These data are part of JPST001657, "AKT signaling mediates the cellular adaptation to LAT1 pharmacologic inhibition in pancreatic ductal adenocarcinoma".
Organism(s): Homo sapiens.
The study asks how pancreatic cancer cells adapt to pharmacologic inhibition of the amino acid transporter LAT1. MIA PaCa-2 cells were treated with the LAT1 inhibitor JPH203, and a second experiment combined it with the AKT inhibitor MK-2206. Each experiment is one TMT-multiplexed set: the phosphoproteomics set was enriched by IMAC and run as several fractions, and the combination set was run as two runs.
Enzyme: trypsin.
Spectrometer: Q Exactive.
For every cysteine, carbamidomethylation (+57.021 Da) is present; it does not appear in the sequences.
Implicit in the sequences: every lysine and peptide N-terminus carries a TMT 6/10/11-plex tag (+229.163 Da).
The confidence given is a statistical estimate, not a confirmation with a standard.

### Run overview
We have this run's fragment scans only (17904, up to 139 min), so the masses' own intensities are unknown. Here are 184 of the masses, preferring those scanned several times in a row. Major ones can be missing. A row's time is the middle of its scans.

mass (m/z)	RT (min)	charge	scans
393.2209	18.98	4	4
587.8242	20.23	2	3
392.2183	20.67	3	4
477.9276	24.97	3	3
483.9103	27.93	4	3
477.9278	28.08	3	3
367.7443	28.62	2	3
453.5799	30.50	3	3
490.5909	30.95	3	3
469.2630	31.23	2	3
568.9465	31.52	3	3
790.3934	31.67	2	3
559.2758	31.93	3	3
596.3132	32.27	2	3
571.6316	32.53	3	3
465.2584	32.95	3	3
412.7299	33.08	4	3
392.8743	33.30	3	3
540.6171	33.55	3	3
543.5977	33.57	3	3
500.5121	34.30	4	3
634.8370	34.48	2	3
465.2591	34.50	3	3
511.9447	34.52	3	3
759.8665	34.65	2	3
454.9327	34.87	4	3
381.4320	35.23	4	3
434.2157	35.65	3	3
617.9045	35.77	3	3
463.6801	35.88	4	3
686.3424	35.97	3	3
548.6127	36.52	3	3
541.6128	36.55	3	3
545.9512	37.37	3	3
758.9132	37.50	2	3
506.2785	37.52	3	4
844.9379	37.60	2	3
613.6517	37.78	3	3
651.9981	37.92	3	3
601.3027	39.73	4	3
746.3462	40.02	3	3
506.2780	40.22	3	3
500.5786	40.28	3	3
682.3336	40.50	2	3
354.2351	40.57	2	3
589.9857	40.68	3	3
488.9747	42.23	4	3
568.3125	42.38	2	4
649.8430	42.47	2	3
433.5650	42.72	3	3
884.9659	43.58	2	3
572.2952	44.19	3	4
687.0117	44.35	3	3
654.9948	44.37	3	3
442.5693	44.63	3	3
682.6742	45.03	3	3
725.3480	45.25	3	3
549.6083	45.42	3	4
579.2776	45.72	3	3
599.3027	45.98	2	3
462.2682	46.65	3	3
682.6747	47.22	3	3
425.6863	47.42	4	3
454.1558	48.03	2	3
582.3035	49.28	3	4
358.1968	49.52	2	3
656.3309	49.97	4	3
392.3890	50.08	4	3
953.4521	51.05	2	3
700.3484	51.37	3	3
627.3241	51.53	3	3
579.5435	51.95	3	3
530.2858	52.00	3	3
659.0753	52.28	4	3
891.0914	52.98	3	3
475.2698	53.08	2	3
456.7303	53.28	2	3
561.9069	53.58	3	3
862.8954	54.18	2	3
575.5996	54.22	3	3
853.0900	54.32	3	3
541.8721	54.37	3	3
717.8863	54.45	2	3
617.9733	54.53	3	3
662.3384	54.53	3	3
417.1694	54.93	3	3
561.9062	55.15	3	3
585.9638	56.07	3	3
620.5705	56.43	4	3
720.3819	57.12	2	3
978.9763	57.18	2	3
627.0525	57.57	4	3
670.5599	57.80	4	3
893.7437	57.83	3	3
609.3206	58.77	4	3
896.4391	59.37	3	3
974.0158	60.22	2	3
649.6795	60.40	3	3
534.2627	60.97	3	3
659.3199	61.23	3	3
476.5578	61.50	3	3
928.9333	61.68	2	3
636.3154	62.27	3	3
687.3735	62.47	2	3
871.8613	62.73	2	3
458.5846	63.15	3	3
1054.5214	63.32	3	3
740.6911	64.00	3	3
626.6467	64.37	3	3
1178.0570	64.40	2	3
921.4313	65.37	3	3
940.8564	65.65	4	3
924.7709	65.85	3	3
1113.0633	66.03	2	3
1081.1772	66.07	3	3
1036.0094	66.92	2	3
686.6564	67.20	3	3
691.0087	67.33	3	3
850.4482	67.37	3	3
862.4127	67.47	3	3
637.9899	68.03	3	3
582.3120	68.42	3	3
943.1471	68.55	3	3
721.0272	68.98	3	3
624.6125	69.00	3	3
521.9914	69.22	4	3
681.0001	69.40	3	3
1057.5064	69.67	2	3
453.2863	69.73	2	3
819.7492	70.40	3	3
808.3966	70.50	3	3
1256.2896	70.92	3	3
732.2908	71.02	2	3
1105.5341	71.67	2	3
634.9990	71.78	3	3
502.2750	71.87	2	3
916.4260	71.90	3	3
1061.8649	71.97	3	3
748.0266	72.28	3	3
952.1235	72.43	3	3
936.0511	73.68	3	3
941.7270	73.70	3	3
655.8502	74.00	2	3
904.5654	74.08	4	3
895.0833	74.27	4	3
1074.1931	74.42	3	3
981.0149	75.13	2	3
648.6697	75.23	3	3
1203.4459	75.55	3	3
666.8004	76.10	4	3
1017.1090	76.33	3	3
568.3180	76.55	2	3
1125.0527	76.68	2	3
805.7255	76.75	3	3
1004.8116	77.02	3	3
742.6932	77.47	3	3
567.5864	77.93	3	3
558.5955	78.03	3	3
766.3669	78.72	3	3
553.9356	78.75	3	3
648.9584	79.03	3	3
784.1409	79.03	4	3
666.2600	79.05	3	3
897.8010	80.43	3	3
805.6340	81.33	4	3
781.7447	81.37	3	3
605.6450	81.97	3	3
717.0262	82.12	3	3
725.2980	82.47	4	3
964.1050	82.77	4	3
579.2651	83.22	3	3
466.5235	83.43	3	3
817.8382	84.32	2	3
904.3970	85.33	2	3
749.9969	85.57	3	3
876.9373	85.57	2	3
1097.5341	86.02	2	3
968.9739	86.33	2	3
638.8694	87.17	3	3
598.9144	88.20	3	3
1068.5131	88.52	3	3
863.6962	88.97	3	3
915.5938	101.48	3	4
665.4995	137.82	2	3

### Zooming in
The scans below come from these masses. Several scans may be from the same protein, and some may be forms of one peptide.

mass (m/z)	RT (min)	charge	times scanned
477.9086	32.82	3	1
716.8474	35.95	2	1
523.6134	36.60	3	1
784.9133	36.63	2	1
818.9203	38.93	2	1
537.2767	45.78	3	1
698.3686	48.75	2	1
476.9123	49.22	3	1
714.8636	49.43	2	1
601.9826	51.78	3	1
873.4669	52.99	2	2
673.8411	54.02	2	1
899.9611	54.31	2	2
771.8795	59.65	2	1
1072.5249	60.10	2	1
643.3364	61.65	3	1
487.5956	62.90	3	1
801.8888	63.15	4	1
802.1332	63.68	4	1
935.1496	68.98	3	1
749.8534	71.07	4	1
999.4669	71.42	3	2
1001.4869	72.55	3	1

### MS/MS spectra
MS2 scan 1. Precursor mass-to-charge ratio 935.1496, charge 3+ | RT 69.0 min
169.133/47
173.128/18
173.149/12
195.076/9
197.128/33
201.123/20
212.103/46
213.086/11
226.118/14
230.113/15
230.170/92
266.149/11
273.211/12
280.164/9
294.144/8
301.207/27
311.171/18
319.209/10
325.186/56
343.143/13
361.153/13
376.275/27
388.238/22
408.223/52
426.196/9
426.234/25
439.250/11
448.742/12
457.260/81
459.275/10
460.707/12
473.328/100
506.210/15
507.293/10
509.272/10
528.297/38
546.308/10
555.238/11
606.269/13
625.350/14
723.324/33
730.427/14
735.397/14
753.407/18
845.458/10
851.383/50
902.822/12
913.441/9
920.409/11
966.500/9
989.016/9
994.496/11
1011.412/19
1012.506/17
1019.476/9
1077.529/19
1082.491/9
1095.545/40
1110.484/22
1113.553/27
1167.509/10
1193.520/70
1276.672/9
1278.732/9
Peptide call: ASAS[Phospho]PDRIPSLPQETVDQEPK, probability 0.60; else ASASPDRIPSLPQET[Phospho]VDQEPK, probability 0.30; else ASASPDRIPS[Phospho]LPQETVDQEPK, probability 0.05
The site of the modification is ambiguous.
From: Polycomb group protein ASXL1 (ASXL1, Q8IXJ9)
Assigned peaks for the leading candidate: y1 +K 376.28 | y2 +P 473.33 | y4 +QE 730.43 | y5 +D 845.46 | b1 +A 301.21 | b2 +S 388.24 | b3 +A 459.28 | b5 +S[Phospho]P 723.32 | b4-H3PO4 528.30 | b5-H3PO4 625.35 | b7-H3PO4++ 448.74 | a1 273.21 | int(SLPQ) 426.23 | tag ion 230.17

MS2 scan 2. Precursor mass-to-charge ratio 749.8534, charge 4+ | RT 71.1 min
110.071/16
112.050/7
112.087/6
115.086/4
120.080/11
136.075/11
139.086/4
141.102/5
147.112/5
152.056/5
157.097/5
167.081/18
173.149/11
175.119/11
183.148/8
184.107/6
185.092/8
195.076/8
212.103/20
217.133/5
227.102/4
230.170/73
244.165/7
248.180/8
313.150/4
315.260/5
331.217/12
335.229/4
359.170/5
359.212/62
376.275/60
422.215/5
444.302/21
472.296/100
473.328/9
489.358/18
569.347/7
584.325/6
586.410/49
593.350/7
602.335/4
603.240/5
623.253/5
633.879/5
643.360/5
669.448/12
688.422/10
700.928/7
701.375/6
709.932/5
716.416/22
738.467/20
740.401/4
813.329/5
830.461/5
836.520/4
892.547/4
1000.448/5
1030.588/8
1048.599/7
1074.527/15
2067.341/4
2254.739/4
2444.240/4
Peptide call: EIPFNEDPNPNTHSSGPS[Phospho]T[Phospho]PLK, probability 0.30; else EIPFNEDPNPNTHSS[Phospho]GPST[Phospho]PLK, probability 0.20; else EIPFNEDPNPNTHS[Phospho]SGPST[Phospho]PLK, probability 0.20; else EIPFNEDPNPNT[Phospho]HSSGPST[Phospho]PLK, probability 0.15
The site of the modification is ambiguous.
From: C2 domain-containing protein 5 (C2CD5, Q86YS7)
Assigned peaks for the leading candidate: y1 +K 376.28 | y2 +L 489.36 | y3 +P 586.41 | b1 +E 359.21 | b2 +I 472.30 | b3 +P 569.35 | b4 +F 716.42 | b5 +N 830.46 | b7 +ED 1074.53 | y4-H3PO4 669.45 | y4-H3PO4++ 335.23 | a1 331.22 | a2 444.30 | a4 688.42 | int(PN-CO) 184.11 | int(PN) 212.10 | int(PNT) 313.15 | int(PFN) 359.17 | int(PFNED) 603.24 | imm(H) 110.07 | imm(F) 120.08 | tag ion 230.17

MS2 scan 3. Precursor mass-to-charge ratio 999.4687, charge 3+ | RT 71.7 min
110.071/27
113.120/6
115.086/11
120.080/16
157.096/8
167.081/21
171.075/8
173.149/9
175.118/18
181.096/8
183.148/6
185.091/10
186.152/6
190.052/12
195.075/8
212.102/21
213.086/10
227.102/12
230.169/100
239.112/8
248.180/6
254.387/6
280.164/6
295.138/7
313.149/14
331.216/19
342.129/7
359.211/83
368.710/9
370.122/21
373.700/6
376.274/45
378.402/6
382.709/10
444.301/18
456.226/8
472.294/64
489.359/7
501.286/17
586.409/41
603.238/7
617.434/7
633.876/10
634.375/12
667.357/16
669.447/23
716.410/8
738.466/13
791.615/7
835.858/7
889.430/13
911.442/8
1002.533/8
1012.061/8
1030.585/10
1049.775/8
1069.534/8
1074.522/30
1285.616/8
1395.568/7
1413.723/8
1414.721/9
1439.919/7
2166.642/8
Peptide call: EIPFNEDPNPNTHSSGPS[Phospho]T[Phospho]PLK, probability 0.30; else EIPFNEDPNPNTHSS[Phospho]GPST[Phospho]PLK, probability 0.25; else EIPFNEDPNPNTHS[Phospho]SGPST[Phospho]PLK, probability 0.20; else EIPFNEDPNPNT[Phospho]HSSGPST[Phospho]PLK, probability 0.05
The site of the modification is ambiguous.
From: C2 domain-containing protein 5 (C2CD5, Q86YS7)
Assigned peaks for the leading candidate: y1 +K 376.27 | y2 +L 489.36 | y3 +P 586.41 | b1 +E 359.21 | b2 +I 472.29 | b4 +PF 716.41 | b7 +NED 1074.52 | b9 +PN 1285.62 | y4-H3PO4 669.45 | a1 331.22 | a2 444.30 | int(DP-CO) 185.09 | int(PN) 212.10 | int(DP) 213.09 | int(TH) 239.11 | int(PNT-H2O) 295.14 | int(PNT) 313.15 | int(EDP) 342.13 | int(PFNED) 603.24 | imm(H) 110.07 | imm(F) 120.08 | tag ion 230.17

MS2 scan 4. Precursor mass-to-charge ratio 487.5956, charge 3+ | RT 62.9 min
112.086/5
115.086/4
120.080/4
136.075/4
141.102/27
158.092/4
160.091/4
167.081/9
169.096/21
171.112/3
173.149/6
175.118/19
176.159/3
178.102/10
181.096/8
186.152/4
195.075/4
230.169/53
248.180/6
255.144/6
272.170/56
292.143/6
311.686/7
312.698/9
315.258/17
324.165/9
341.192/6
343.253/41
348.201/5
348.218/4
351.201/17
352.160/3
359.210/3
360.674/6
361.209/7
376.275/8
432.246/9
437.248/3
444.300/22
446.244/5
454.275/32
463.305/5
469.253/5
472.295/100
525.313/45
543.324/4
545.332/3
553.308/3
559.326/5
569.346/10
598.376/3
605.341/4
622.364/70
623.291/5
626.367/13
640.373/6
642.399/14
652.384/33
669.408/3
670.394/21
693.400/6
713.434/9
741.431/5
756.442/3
Peptide call: LEPTAPALS[Phospho]PR, probability 0.99
From: LIM domain-containing protein ajuba (AJUBA, Q96IF1)
Assigned peaks: y1 +R 175.12 | y2 +P 272.17 | y5 +ALS[Phospho] 623.29 | y6++ +P 360.67 | b1 +L 343.25 | b2 +E 472.30 | b3 +P 569.35 | b4 +T 670.39 | b5 +A 741.43 | y1-NH3 158.09 | y2-NH3 255.14 | y3-H3PO4 341.19 | y4-H3PO4 454.28 | y5-H3PO4 525.31 | y6-H3PO4 622.36 | y6-H3PO4++ 311.69 | y6-NH3++ 352.16 | y7-H3PO4 693.40 | b4-H2O 652.38 | a1 315.26 | a2 444.30 | a4 642.40 | a5 713.43 | int(AP-CO) 141.10 | int(AP) 169.10 | imm(R-NH3) 112.09 | tag ion 230.17

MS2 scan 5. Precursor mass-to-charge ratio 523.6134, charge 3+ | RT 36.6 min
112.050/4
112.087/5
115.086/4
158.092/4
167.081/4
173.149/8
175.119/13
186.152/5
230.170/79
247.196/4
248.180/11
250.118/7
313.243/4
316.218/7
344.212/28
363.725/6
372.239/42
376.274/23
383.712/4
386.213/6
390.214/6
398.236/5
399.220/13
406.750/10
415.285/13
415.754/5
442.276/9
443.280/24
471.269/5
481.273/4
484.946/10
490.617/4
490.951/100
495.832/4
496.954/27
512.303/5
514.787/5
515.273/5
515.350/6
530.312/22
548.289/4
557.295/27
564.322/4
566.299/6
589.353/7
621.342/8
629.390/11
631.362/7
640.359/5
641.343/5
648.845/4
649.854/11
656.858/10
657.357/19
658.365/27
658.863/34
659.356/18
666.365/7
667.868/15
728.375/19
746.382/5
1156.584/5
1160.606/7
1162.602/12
Peptide call: NVSES[Phospho]PNRK, probability 0.99
From: Peptidyl-prolyl cis-trans isomerase G (PPIG, Q13427)
Assigned peaks: y1 +K 376.27 | y4++ +PNR 372.24 | b1 +N 344.21 | b2 +V 443.28 | b3 +S 530.31 | b4 +E 659.36 | y2-NH3 515.35 | y3-NH3 629.39 | y4-NH3++ 363.73 | y5-H3PO4++ 406.75 | y6-H3PO4++ 471.27 | y7-H3PO4++ 514.79 | y8-H3PO4++ 564.32 | b3-H2O 512.30 | b4-H2O 641.34 | b5-H3PO4 728.38 | b8-H3PO4++ 548.29 | a1 316.22 | a2 415.29 | a4 631.36 | precursor-H3PO4+++ 490.95 | imm(R-NH3) 112.09 | tag ion 230.17

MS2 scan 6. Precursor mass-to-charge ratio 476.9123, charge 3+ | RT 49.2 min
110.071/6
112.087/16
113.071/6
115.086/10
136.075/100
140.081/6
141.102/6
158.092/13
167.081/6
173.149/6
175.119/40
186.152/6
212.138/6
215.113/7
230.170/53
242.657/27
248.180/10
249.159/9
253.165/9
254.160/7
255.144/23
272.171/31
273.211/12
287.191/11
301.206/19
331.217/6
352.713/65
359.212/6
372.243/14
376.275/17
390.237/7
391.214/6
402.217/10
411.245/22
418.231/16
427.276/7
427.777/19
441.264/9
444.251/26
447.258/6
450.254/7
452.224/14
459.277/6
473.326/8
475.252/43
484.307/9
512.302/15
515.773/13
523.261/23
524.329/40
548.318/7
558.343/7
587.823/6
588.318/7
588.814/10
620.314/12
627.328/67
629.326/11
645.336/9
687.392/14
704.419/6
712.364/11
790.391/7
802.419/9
Peptide call: AAS[Phospho]ADYLRPR, probability 0.99
From: Eukaryotic translation initiation factor 4E transporter (EIF4ENIF1, Q9NRA8)
Assigned peaks: y1 +R 175.12 | y2 +P 272.17 | y5 +YLR 704.42 | y5++ 352.71 | b1 +A 301.21 | b2 +A 372.24 | y1-NH3 158.09 | y2-H2O 254.16 | y2-NH3 255.14 | y3-NH3 411.25 | y4-NH3 524.33 | y5-NH3 687.39 | y6-NH3 802.42 | y9-H3PO4++ 515.77 | b3-H3PO4 441.26 | b4-H3PO4 512.30 | b5-H3PO4 627.33 | b6-H3PO4 790.39 | a1 273.21 | precursor-H3PO4+++ 444.25 | imm(R-NH3) 112.09 | imm(Y) 136.08 | tag ion 230.17

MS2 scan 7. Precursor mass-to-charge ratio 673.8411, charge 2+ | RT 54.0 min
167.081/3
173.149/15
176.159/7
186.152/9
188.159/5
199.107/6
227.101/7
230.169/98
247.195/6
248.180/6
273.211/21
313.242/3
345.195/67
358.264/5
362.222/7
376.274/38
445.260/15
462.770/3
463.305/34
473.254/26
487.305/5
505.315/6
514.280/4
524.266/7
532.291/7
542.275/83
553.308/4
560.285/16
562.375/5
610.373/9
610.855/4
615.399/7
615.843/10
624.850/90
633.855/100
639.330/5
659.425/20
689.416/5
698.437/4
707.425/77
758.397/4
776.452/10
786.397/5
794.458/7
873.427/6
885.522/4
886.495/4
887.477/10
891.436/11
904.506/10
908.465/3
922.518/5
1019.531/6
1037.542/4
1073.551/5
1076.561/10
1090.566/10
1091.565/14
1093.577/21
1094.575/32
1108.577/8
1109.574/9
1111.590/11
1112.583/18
Peptide call: DQS[Phospho]PFSK, probability 0.99
From: Peptidyl-prolyl cis-trans isomerase G (PPIG, Q13427)
Assigned peaks: y1 +K 376.27 | y2 +S 463.31 | y3 +F 610.37 | y4 +P 707.43 | b1 +D 345.20 | b2 +Q 473.25 | y1-H2O 358.26 | y4-H2O 689.42 | y5-H3PO4 776.45 | y6-H3PO4 904.51 | b3-H3PO4 542.28 | b4-H3PO4 639.33 | b5-H3PO4 786.40 | b6-H3PO4 873.43 | a2 445.26 | precursor-H3PO4++ 624.85 | tag ion 230.17

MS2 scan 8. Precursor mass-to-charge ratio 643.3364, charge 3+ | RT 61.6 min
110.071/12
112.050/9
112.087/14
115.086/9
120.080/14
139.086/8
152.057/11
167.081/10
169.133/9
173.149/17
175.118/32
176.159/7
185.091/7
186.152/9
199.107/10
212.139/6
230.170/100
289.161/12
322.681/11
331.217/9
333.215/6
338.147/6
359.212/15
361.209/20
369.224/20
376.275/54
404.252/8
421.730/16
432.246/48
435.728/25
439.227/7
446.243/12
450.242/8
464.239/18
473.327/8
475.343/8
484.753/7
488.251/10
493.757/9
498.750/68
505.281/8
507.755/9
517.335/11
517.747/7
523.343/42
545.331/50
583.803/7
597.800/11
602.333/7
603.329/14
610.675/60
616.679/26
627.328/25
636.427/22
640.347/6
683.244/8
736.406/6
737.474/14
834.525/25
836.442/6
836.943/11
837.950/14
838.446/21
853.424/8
Peptide call: EERPEGS[Phospho]PTLFK, probability 0.99
From: Retinoic acid-induced protein 1 (RAI1, Q7Z5J4)
Assigned peaks: y1 +K 376.28 | y2 +F 523.34 | y3 +L 636.43 | y4 +T 737.47 | y5 +P 834.53 | b1 +E 359.21 | b2 +E 488.25 | b3++ +R 322.68 | b5++ +PE 435.73 | b6++ +G 464.24 | y11-H3PO4++ 736.41 | b3-NH3 627.33 | b5-NH3 853.42 | b7-H3PO4++ 498.75 | b9-H3PO4++ 597.80 | a1 331.22 | precursor-H3PO4+++ 610.68 | imm(R-NH3) 112.09 | imm(F) 120.08 | tag ion 230.17

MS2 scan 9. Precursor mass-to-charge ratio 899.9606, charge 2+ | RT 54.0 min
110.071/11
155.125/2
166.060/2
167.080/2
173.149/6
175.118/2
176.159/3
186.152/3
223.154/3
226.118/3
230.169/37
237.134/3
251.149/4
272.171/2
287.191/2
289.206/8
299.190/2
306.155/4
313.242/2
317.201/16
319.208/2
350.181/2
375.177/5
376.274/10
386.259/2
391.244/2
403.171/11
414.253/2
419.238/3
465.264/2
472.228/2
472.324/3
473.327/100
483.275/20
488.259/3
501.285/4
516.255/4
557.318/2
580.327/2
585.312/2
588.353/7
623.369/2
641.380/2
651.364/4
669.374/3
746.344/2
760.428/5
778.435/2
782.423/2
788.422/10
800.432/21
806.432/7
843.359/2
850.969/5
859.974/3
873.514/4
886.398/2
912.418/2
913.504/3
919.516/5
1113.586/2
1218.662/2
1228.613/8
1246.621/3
Peptide call: SPS[Phospho]PAHLPDDPK, probability 0.99
From: La-related protein 4B (LARP4B, Q92615)
Assigned peaks: y1 +K 376.27 | y2 +P 473.33 | y3 +D 588.35 | y5 +PD 800.43 | y9 1218.66 | b1 +S 317.20 | b2 +P 414.25 | b6 886.40 | y5-H2O 782.42 | b3-H3PO4 483.28 | b4-H3PO4 580.33 | b5-H3PO4 651.36 | b6-H3PO4 788.42 | b9-H3PO4 1113.59 | b10-H3PO4 1228.61 | a1 289.21 | a2 386.26 | precursor-H3PO4++ 850.97 | int(HL-CO) 223.15 | int(HL) 251.15 | int(PAH) 306.16 | int(PAHL) 419.24 | imm(H) 110.07 | tag ion 230.17

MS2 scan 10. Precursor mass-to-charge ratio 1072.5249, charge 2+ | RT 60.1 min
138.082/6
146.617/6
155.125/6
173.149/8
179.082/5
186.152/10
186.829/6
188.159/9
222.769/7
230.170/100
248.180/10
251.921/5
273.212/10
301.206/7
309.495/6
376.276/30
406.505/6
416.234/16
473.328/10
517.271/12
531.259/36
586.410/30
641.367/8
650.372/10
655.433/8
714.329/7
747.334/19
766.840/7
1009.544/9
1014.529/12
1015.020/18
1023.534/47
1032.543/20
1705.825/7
Peptide call: ADDTDSQSWRS[Phospho]PLK, probability 0.85; else ADDTDS[Phospho]QSWRSPLK, probability 0.05; else ADDTDSQS[Phospho]WRSPLK, probability 0.05
The site of the modification is ambiguous.
From: Isoform 8 of Filamin-B (FLNB, O75369-8)
Assigned peaks for the leading candidate: y1 +K 376.28 | y3 +PL 586.41 | b1 +A 301.21 | b2 +D 416.23 | b3 +D 531.26 | b5 +TD 747.33 | y4-H3PO4 655.43 | y9-H3PO4++ 650.37 | a1 273.21 | precursor-H3PO4++ 1023.53 | tag ion 230.17

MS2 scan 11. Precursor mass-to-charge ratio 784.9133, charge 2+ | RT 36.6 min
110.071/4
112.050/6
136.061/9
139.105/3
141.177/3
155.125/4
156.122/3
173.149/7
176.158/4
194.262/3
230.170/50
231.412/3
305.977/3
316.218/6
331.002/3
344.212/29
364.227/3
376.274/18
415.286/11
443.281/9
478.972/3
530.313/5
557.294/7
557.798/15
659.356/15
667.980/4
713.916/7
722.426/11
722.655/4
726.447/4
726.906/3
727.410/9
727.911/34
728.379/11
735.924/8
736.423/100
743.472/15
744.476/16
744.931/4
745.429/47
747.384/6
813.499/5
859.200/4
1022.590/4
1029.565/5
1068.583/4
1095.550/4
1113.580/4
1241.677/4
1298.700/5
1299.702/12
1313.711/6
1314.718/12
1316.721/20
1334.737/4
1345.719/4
Same neutral mass as scan 5, at another charge and at about the same time. Recurring here: scan 5's b1, b2, b3, b4 and y1.
Peptide call: NVSES[Phospho]PNRK, probability 0.99
From: Peptidyl-prolyl cis-trans isomerase G (PPIG, Q13427)
Assigned peaks: y1 +K 376.27 | y4 +PNR 743.47 | b1 +N 344.21 | b2 +V 443.28 | b3 +S 530.31 | b4 +E 659.36 | y4-NH3 726.45 | b5-H3PO4 728.38 | a1 316.22 | a2 415.29 | precursor-H3PO4++ 735.92 | tag ion 230.17

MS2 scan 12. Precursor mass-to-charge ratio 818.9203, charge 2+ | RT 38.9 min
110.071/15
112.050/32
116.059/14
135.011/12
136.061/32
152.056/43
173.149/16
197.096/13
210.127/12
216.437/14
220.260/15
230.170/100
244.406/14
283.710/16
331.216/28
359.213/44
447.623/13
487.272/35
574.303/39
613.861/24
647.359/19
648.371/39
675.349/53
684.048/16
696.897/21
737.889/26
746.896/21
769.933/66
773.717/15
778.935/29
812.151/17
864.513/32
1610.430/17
Peptide call: EQSTPPKS[Phospho]PQ, probability 0.99
From: La-related protein 4B (LARP4B, Q92615)
Assigned peaks: b1 +E 359.21 | b2 +Q 487.27 | b3 +S 574.30 | b4 +T 675.35 | b7++ +PPK 613.86 | y6-H3PO4 864.51 | b8-H3PO4++ 648.37 | b9-H3PO4++ 696.90 | a1 331.22 | a4 647.36 | precursor-H3PO4++ 769.93 | tag ion 230.17

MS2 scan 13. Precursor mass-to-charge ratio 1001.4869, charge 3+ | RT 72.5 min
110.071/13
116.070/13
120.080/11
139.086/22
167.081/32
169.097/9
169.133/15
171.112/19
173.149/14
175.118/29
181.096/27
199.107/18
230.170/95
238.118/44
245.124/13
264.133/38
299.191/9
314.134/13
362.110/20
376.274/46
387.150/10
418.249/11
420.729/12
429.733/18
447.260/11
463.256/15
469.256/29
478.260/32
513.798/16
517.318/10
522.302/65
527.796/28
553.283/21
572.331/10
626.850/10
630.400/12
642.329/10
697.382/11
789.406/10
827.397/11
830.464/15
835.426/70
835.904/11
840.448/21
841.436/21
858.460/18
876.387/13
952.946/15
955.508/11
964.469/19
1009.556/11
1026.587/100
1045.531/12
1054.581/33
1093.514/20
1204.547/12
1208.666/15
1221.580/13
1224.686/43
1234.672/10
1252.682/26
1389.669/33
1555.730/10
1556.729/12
Peptide call: RGEAAGSPVPTPPS[Phospho]PAQEEPTDFLSR, probability 0.95
From: Isoform 3 of Bcl-2-like protein 12 (BCL2L12, Q9HB09-3)
Assigned peaks: y1 +R 175.12 | y4 +FLS 522.30 | y7 +PTD 835.43 | y8 +E 964.47 | y9 +E 1093.51 | y10 +Q 1221.58 | y12 +PA 1389.67 | b3 +RGE 572.33 | b7 858.46 | b7++ 429.73 | b8 +P 955.51 | b8++ 478.26 | b9 +V 1054.58 | b9++ 527.80 | b11 +PT 1252.68 | b11++ 626.85 | y2-NH3 245.12 | y10-NH3 1204.55 | y14-H3PO4 1555.73 | b5-NH3 697.38 | b7-H2O 840.45 | b7-NH3 841.44 | b7-H2O++ 420.73 | b8-H2O++ 469.26 | b11-H2O 1234.67 | a7 830.46 | a9 1026.59 | a11 1224.69 | int(PA) 169.10 | int(PT-CO) 171.11 | int(PT-H2O) 181.10 | int(PT) 199.11 | int(PTD) 314.13 | int(PPS[Phospho]) 362.11 | int(QEE) 387.15 | imm(F) 120.08 | tag ion 230.17 | y14-H3PO4 isotope 1556.73

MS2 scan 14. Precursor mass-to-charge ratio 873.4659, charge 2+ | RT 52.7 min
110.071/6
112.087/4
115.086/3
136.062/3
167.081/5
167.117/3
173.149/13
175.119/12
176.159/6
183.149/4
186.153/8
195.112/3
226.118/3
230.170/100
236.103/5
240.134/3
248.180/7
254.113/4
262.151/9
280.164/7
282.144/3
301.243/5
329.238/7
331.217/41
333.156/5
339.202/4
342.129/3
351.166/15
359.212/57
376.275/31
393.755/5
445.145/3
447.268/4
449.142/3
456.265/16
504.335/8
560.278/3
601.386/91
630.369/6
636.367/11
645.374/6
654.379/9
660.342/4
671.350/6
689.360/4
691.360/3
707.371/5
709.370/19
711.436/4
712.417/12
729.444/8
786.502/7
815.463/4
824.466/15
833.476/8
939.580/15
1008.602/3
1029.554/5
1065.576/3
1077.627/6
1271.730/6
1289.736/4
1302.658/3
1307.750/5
Peptide call: EPPSS[Phospho]PLQPQK, probability 0.85; else EPPS[Phospho]SPLQPQK, probability 0.15
The site of the modification is ambiguous.
From: La-related protein 4B (LARP4B, Q92615)
Assigned peaks for the leading candidate: y1 +K 376.28 | y2 +Q 504.34 | y3 +P 601.39 | y4 +Q 729.44 | y6 +PL 939.58 | b1 +E 359.21 | b2 +P 456.27 | y4-H2O 711.44 | y4-NH3 712.42 | y7-H3PO4 1008.60 | y10-H3PO4 1289.74 | y10-H3PO4++ 645.37 | b5-H3PO4 709.37 | a1 331.22 | int(PP-CO) 167.12 | int(PP) 195.11 | int(QP) 226.12 | int(PPS) 282.14 | int(PLQ) 339.20 | int(PPSS[Phospho]) 449.14 | tag ion 230.17

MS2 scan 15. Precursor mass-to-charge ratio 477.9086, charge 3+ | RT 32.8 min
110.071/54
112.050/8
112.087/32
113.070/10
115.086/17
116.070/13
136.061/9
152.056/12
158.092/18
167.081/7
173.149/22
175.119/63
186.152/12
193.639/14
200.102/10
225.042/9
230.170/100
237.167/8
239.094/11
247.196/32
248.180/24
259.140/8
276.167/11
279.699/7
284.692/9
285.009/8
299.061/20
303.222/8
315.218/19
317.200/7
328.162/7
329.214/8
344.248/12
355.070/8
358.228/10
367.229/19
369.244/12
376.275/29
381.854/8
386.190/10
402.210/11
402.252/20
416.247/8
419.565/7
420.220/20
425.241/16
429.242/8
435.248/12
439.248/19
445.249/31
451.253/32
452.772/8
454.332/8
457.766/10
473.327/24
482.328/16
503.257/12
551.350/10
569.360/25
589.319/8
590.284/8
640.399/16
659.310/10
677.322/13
Peptide call: RLSASST[Phospho]GSTR, probability 0.90
From: Breast cancer anti-estrogen resistance protein 1 (BCAR1, P56945)
Assigned peaks: y1 +R 175.12 | y2 +T 276.17 | y4 +GS 420.22 | b1++ +R 193.64 | b4++ +LSA 329.21 | b6++ +SS 416.25 | y1-NH3 158.09 | y2-NH3 259.14 | y4-H2O 402.21 | y5-H3PO4 503.26 | y6-H3PO4 590.28 | y7-H3PO4 677.32 | b2-NH3 482.33 | b3-NH3 569.36 | b3-H2O++ 284.69 | b4-NH3 640.40 | b7-H3PO4++ 457.77 | precursor-H3PO4+++ 445.25 | imm(R-NH3) 112.09 | tag ion 230.17

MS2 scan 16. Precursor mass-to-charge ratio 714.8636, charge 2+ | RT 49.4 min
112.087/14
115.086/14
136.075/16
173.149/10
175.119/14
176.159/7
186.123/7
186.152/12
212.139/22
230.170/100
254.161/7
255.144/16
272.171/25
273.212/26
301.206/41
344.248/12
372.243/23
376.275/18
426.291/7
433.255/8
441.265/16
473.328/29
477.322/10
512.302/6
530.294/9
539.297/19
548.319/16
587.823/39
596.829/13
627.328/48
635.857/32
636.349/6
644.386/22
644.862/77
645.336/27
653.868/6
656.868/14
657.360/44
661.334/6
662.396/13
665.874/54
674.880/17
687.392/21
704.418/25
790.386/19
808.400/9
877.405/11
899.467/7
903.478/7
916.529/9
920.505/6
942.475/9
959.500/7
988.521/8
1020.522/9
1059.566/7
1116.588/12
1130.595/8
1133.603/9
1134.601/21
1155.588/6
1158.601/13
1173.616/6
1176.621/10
Same neutral mass as scan 6, in a different charge state and at about the same time. The peaks in common include scan 6's b1, b2, y1, y2 and y5.
Peptide call: AAS[Phospho]ADYLRPR, probability 0.99
From: Eukaryotic translation initiation factor 4E transporter (EIF4ENIF1, Q9NRA8)
Assigned peaks: y1 +R 175.12 | y2 +P 272.17 | y5 +YLR 704.42 | b1 +A 301.21 | b2 +A 372.24 | y2-H2O 254.16 | y2-NH3 255.14 | y5-NH3 687.39 | y8-H3PO4 959.50 | b3-H3PO4 441.27 | b4-H3PO4 512.30 | b5-H3PO4 627.33 | b6-H3PO4 790.39 | b7-H3PO4 903.48 | b8-H3PO4 1059.57 | b8-H3PO4++ 530.29 | a1 273.21 | a2 344.25 | precursor-H3PO4++ 665.87 | int(YLR) 433.26 | imm(R-NH3) 112.09 | imm(Y) 136.08 | tag ion 230.17

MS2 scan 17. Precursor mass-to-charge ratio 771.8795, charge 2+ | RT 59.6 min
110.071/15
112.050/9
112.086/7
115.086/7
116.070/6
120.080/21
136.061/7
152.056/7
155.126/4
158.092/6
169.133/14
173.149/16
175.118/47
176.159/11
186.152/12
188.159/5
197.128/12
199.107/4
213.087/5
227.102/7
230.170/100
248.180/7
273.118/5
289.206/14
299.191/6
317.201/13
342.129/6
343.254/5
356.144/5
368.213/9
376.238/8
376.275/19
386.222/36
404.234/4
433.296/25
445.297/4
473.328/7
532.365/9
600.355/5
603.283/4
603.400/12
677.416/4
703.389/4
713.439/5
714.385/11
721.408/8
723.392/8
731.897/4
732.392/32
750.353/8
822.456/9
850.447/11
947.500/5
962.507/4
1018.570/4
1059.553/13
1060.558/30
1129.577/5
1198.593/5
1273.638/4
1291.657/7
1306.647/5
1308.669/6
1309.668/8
Peptide call: SS[Phospho]PVIFAGGQDR, probability 0.98
From: Poly(rC)-binding protein 2 (PCBP2, Q15366)
Assigned peaks: y1 +R 175.12 | y6 603.28 | y7 +F 750.35 | y9 +VI 962.51 | y10 +P 1059.55 | b1 +S 317.20 | y1-NH3 158.09 | y2-NH3 273.12 | b2-H3PO4 386.22 | a1 289.21 | imm(R-NH3) 112.09 | imm(F) 120.08 | tag ion 230.17

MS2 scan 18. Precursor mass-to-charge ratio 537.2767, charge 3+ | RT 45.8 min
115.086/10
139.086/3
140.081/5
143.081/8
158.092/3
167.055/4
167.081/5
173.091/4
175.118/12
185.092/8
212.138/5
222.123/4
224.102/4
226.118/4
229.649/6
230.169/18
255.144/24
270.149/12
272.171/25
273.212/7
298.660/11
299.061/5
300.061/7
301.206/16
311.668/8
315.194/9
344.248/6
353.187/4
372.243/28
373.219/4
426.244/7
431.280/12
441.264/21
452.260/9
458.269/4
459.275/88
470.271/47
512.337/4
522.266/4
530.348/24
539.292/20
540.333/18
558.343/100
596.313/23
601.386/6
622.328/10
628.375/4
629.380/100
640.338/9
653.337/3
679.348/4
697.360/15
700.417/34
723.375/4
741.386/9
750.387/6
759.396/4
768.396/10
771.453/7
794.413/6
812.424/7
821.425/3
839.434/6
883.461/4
Peptide call: AASVAAATTS[Phospho]PTPR, probability 0.98
From: Zinc finger protein 652 (ZNF652, Q9Y2D9)
Assigned peaks: y1 +R 175.12 | y2 +P 272.17 | y3 +T 373.22 | y4 +P 470.27 | b1 +A 301.21 | b2 +A 372.24 | b3 +S 459.28 | b4 +V 558.34 | b5 +A 629.38 | b6 +A 700.42 | b7 +A 771.45 | y1-NH3 158.09 | y2-NH3 255.14 | y4-H2O 452.26 | y5-H3PO4 539.29 | y5-H3PO4++ 270.15 | y6-H3PO4 640.34 | y7-H3PO4 741.39 | y8-H3PO4 812.42 | y9-H3PO4 883.46 | b3-H2O 441.26 | b4-H2O 540.33 | a1 273.21 | a2 344.25 | a3 431.28 | a4 530.35 | a5 601.39 | int(AA-CO) 115.09 | int(AA) 143.08 | int(AT) 173.09 | tag ion 230.17

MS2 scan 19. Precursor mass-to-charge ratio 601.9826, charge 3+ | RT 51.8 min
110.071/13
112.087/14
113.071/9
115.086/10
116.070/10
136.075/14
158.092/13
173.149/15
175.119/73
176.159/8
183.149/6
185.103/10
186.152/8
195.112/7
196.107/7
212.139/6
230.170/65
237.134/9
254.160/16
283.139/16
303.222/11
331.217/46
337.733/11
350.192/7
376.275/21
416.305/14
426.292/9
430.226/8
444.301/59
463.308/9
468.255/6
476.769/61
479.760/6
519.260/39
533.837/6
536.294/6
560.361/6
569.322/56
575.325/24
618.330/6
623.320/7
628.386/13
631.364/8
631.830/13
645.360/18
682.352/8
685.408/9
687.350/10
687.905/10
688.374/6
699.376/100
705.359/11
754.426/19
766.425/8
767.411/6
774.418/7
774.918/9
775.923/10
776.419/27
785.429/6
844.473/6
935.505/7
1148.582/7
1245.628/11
Peptide call: TLPSGS[Phospho]PRPGQLER, probability 0.99
From: Unconventional myosin-IXb (MYO9B, Q13459)
Assigned peaks: y1 +R 175.12 | y6 699.38 | y6++ 350.19 | y8++ +PR 476.77 | b1 +T 331.22 | b2 +L 444.30 | b4 +PS 628.39 | b5 +G 685.41 | y1-NH3 158.09 | y6-NH3 682.35 | y8-NH3 935.51 | y8-NH3++ 468.26 | y12-H3PO4++ 631.83 | y13-H3PO4++ 688.37 | b2-H2O 426.29 | b6-H3PO4 754.43 | b11-H3PO4++ 645.36 | b13-H3PO4++ 766.43 | a1 303.22 | a2 416.31 | precursor-H3PO4+++ 569.32 | int(PR) 254.16 | int(PGQ) 283.14 | int(PRPGQ) 536.29 | imm(R-NH3) 112.09 | tag ion 230.17

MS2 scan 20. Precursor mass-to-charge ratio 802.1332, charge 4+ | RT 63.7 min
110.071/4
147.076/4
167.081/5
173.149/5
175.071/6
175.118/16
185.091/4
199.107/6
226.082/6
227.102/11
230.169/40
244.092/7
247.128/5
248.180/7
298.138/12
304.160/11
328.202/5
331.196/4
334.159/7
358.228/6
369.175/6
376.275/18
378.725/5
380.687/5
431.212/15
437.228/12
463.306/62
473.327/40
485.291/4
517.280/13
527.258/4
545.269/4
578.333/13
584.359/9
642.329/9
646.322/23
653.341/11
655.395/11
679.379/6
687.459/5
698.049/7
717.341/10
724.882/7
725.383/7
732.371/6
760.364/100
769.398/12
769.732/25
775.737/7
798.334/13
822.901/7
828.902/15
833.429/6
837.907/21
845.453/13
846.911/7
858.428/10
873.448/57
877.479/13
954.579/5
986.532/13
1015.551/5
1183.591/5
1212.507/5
Peptide call: ASEENLLSS[Phospho]SSVPSADRDSSPTTN[Deamidated]SK, probability 0.90
From: Eukaryotic translation initiation factor 4E transporter (EIF4ENIF1, Q9NRA8)
Assigned peaks: y1 +K 376.28 | y2 +S 463.31 | y3 +N[Deamidated] 578.33 | y4 +T 679.38 | y6 +PT 877.48 | y14++ 846.91 | b3 +ASE 517.28 | b4 +E 646.32 | b5 +N 760.36 | b6 +L 873.45 | b7 +L 986.53 | y14-H2O++ 837.91 | a5 732.37 | a6 845.45 | int(SS-CO) 147.08 | int(PS-H2O) 167.08 | int(SS) 175.07 | int(PS) 185.09 | int(PT) 199.11 | int(EN-H2O) 226.08 | int(EN) 244.09 | int(PSADR) 527.26 | tag ion 230.17

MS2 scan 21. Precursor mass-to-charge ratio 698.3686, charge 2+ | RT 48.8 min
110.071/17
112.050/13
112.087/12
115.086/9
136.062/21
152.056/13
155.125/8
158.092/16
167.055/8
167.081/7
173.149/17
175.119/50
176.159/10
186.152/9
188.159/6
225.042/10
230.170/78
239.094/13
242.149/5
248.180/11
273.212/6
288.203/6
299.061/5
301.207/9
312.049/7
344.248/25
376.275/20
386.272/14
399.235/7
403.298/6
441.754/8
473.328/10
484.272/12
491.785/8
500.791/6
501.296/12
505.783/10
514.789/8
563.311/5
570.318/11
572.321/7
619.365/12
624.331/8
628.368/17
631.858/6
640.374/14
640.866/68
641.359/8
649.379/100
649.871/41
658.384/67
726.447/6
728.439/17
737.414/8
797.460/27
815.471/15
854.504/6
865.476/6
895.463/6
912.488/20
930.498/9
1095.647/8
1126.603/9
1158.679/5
Peptide call: RDS[Phospho]ALQQLR, probability 0.99
From: Centrosomal protein of 85 kDa (CEP85, Q6P2H3)
Assigned peaks: y1 +R 175.12 | y2 +L 288.20 | y6 728.44 | b1 +R 386.27 | b2 +D 501.30 | y1-NH3 158.09 | y3-NH3 399.24 | y5-NH3 640.37 | y7-H3PO4 797.46 | y8-H3PO4 912.49 | b2-NH3 484.27 | b3-H3PO4 570.32 | b4-H3PO4 641.36 | b6-H3PO4++ 441.75 | b7-H3PO4++ 505.78 | precursor-H3PO4++ 649.38 | imm(R-NH3) 112.09 | tag ion 230.17

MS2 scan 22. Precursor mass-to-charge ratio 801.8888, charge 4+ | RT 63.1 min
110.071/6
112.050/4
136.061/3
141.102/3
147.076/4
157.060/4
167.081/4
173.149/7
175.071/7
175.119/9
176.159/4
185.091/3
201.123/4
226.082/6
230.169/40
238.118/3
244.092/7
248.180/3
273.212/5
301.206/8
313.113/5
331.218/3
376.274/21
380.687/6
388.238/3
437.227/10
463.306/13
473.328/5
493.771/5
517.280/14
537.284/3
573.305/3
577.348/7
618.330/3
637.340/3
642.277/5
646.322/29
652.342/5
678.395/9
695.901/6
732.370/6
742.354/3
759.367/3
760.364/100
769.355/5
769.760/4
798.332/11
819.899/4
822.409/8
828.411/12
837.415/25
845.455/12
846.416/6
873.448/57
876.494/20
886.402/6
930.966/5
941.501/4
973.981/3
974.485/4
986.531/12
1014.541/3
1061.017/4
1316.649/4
Relative to scan 20, this peptide measures about 0.98 Da lighter. The peaks in common include scan 20's b3, b4, b5, b6, b7, y1 and y2. Shifted by that mass: scan 20's y3 to 577.35, y4 to 678.40, y6 to 876.49.
Peptide call: ASEENLLSSSSVPSADRDSS[Phospho]PTTNSK, probability 0.75; else ASEENLLSSSSVPSADRDS[Phospho]SPTTNSK, probability 0.20
The site of the modification is ambiguous.
From: Eukaryotic translation initiation factor 4E transporter (EIF4ENIF1, Q9NRA8)
Assigned peaks for the leading candidate: y1 +K 376.27 | y2 +S 463.31 | y3 +N 577.35 | y4 +T 678.40 | y6 +PT 876.49 | y14++ 886.40 | b1 +A 301.21 | b2 +S 388.24 | b3 +E 517.28 | b4 +E 646.32 | b5 +N 760.36 | b6 +L 873.45 | b7 +L 986.53 | y10-H3PO4++ 652.34 | y14-H3PO4++ 837.42 | y17-H3PO4++ 973.98 | y19-H3PO4++ 1061.02 | b5-H2O 742.35 | b11-H2O 1316.65 | a1 273.21 | a4 618.33 | a5 732.37 | a6 845.46 | int(SS-CO) 147.08 | int(SS-H2O) 157.06 | int(PS-H2O) 167.08 | int(SS) 175.07 | int(PS) 185.09 | int(LS) 201.12 | int(EN-H2O) 226.08 | int(EN) 244.09 | tag ion 230.17 | y17-H3PO4++ isotope 974.49

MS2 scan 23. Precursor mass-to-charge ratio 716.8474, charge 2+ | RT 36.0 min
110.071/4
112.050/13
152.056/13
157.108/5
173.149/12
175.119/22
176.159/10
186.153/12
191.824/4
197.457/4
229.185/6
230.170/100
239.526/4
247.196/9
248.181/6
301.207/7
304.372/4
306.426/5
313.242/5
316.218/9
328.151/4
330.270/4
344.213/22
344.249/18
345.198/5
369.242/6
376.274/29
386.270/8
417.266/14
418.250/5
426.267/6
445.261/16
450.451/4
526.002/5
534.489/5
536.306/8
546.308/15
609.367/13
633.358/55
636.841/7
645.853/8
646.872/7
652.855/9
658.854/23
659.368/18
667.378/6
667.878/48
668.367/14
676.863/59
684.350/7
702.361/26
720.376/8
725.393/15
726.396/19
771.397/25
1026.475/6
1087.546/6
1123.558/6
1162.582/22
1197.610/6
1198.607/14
Peptide call: NTTSS[Phospho]PCK, probability 0.75; else NTTS[Phospho]SPCK, probability 0.20
The site of the modification is ambiguous.
From: Retinoic acid-induced protein 1 (RAI1, Q7Z5J4)
Assigned peaks for the leading candidate: y1 +K 376.27 | y2 +C 536.31 | y3 +P 633.36 | b1 +N 344.21 | b2 +T 445.26 | b3 +T 546.31 | b5-H3PO4 702.36 | a1 316.22 | a2 417.27 | tag ion 230.17

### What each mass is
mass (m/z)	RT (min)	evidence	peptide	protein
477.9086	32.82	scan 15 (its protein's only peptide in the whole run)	RLSASST[Phospho]GSTR	BCAR1 (rests on one peptide)
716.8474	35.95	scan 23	NTTSS[Phospho]PCK (site uncertain)	RAI1
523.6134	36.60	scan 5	NVSES[Phospho]PNRK	PPIG
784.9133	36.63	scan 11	NVSES[Phospho]PNRK	PPIG
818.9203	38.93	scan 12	EQSTPPKS[Phospho]PQ	LARP4B
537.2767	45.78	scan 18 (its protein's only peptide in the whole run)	AASVAAATTS[Phospho]PTPR	ZNF652 (rests on one peptide)
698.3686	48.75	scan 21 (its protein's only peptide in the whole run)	RDS[Phospho]ALQQLR	CEP85 (rests on one peptide)
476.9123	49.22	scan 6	AAS[Phospho]ADYLRPR	EIF4ENIF1
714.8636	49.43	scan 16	AAS[Phospho]ADYLRPR	EIF4ENIF1
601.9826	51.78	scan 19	TLPSGS[Phospho]PRPGQLER	MYO9B
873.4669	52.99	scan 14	EPPSS[Phospho]PLQPQK (site uncertain)	LARP4B
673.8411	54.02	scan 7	DQS[Phospho]PFSK	PPIG
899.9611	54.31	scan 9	SPS[Phospho]PAHLPDDPK	LARP4B
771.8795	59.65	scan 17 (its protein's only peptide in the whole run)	SS[Phospho]PVIFAGGQDR	PCBP2 (rests on one peptide)
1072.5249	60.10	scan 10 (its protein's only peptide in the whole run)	ADDTDSQSWRS[Phospho]PLK (site uncertain)	FLNB (rests on one peptide)
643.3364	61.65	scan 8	EERPEGS[Phospho]PTLFK	RAI1
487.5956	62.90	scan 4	LEPTAPALS[Phospho]PR	AJUBA
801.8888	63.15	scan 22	ASEENLLSSSSVPSADRDSS[Phospho]PTTNSK (site uncertain)	EIF4ENIF1
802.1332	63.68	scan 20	ASEENLLSS[Phospho]SSVPSADRDSSPTTN[Deamidated]SK	EIF4ENIF1
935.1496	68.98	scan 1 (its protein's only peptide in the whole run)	ASAS[Phospho]PDRIPSLPQETVDQEPK (site uncertain)	ASXL1 (rests on one peptide)
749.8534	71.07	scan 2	EIPFNEDPNPNTHSSGPS[Phospho]T[Phospho]PLK (site uncertain)	C2CD5
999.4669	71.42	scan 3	EIPFNEDPNPNTHSSGPS[Phospho]T[Phospho]PLK (site uncertain)	C2CD5
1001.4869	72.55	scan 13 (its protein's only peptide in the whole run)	RGEAAGSPVPTPPS[Phospho]PAQEEPTDFLSR	BCL2L12 (rests on one peptide)

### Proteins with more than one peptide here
- Scans 5, 7 and 11: 2 peptides of Peptidyl-prolyl cis-trans isomerase G (PPIG, Q13427). These scans cover residues 411-419 and 685-691 of its 754 residues.
- Scans 6, 16, 20 and 22: 2 peptides of Eukaryotic translation initiation factor 4E transporter (EIF4ENIF1, Q9NRA8). These scans cover residues 575-584 and 733-758 of its 985 residues.
- Scans 8 and 23: 2 peptides of Retinoic acid-induced protein 1 (RAI1, Q7Z5J4). These scans cover residues 1260-1271 and 1547-1554 of its 1906 residues.
- Scans 9, 12 and 14: 3 peptides of La-related protein 4B (LARP4B, Q92615). These scans cover residues 599-610, 660-670 and 729-738 of its 738 residues.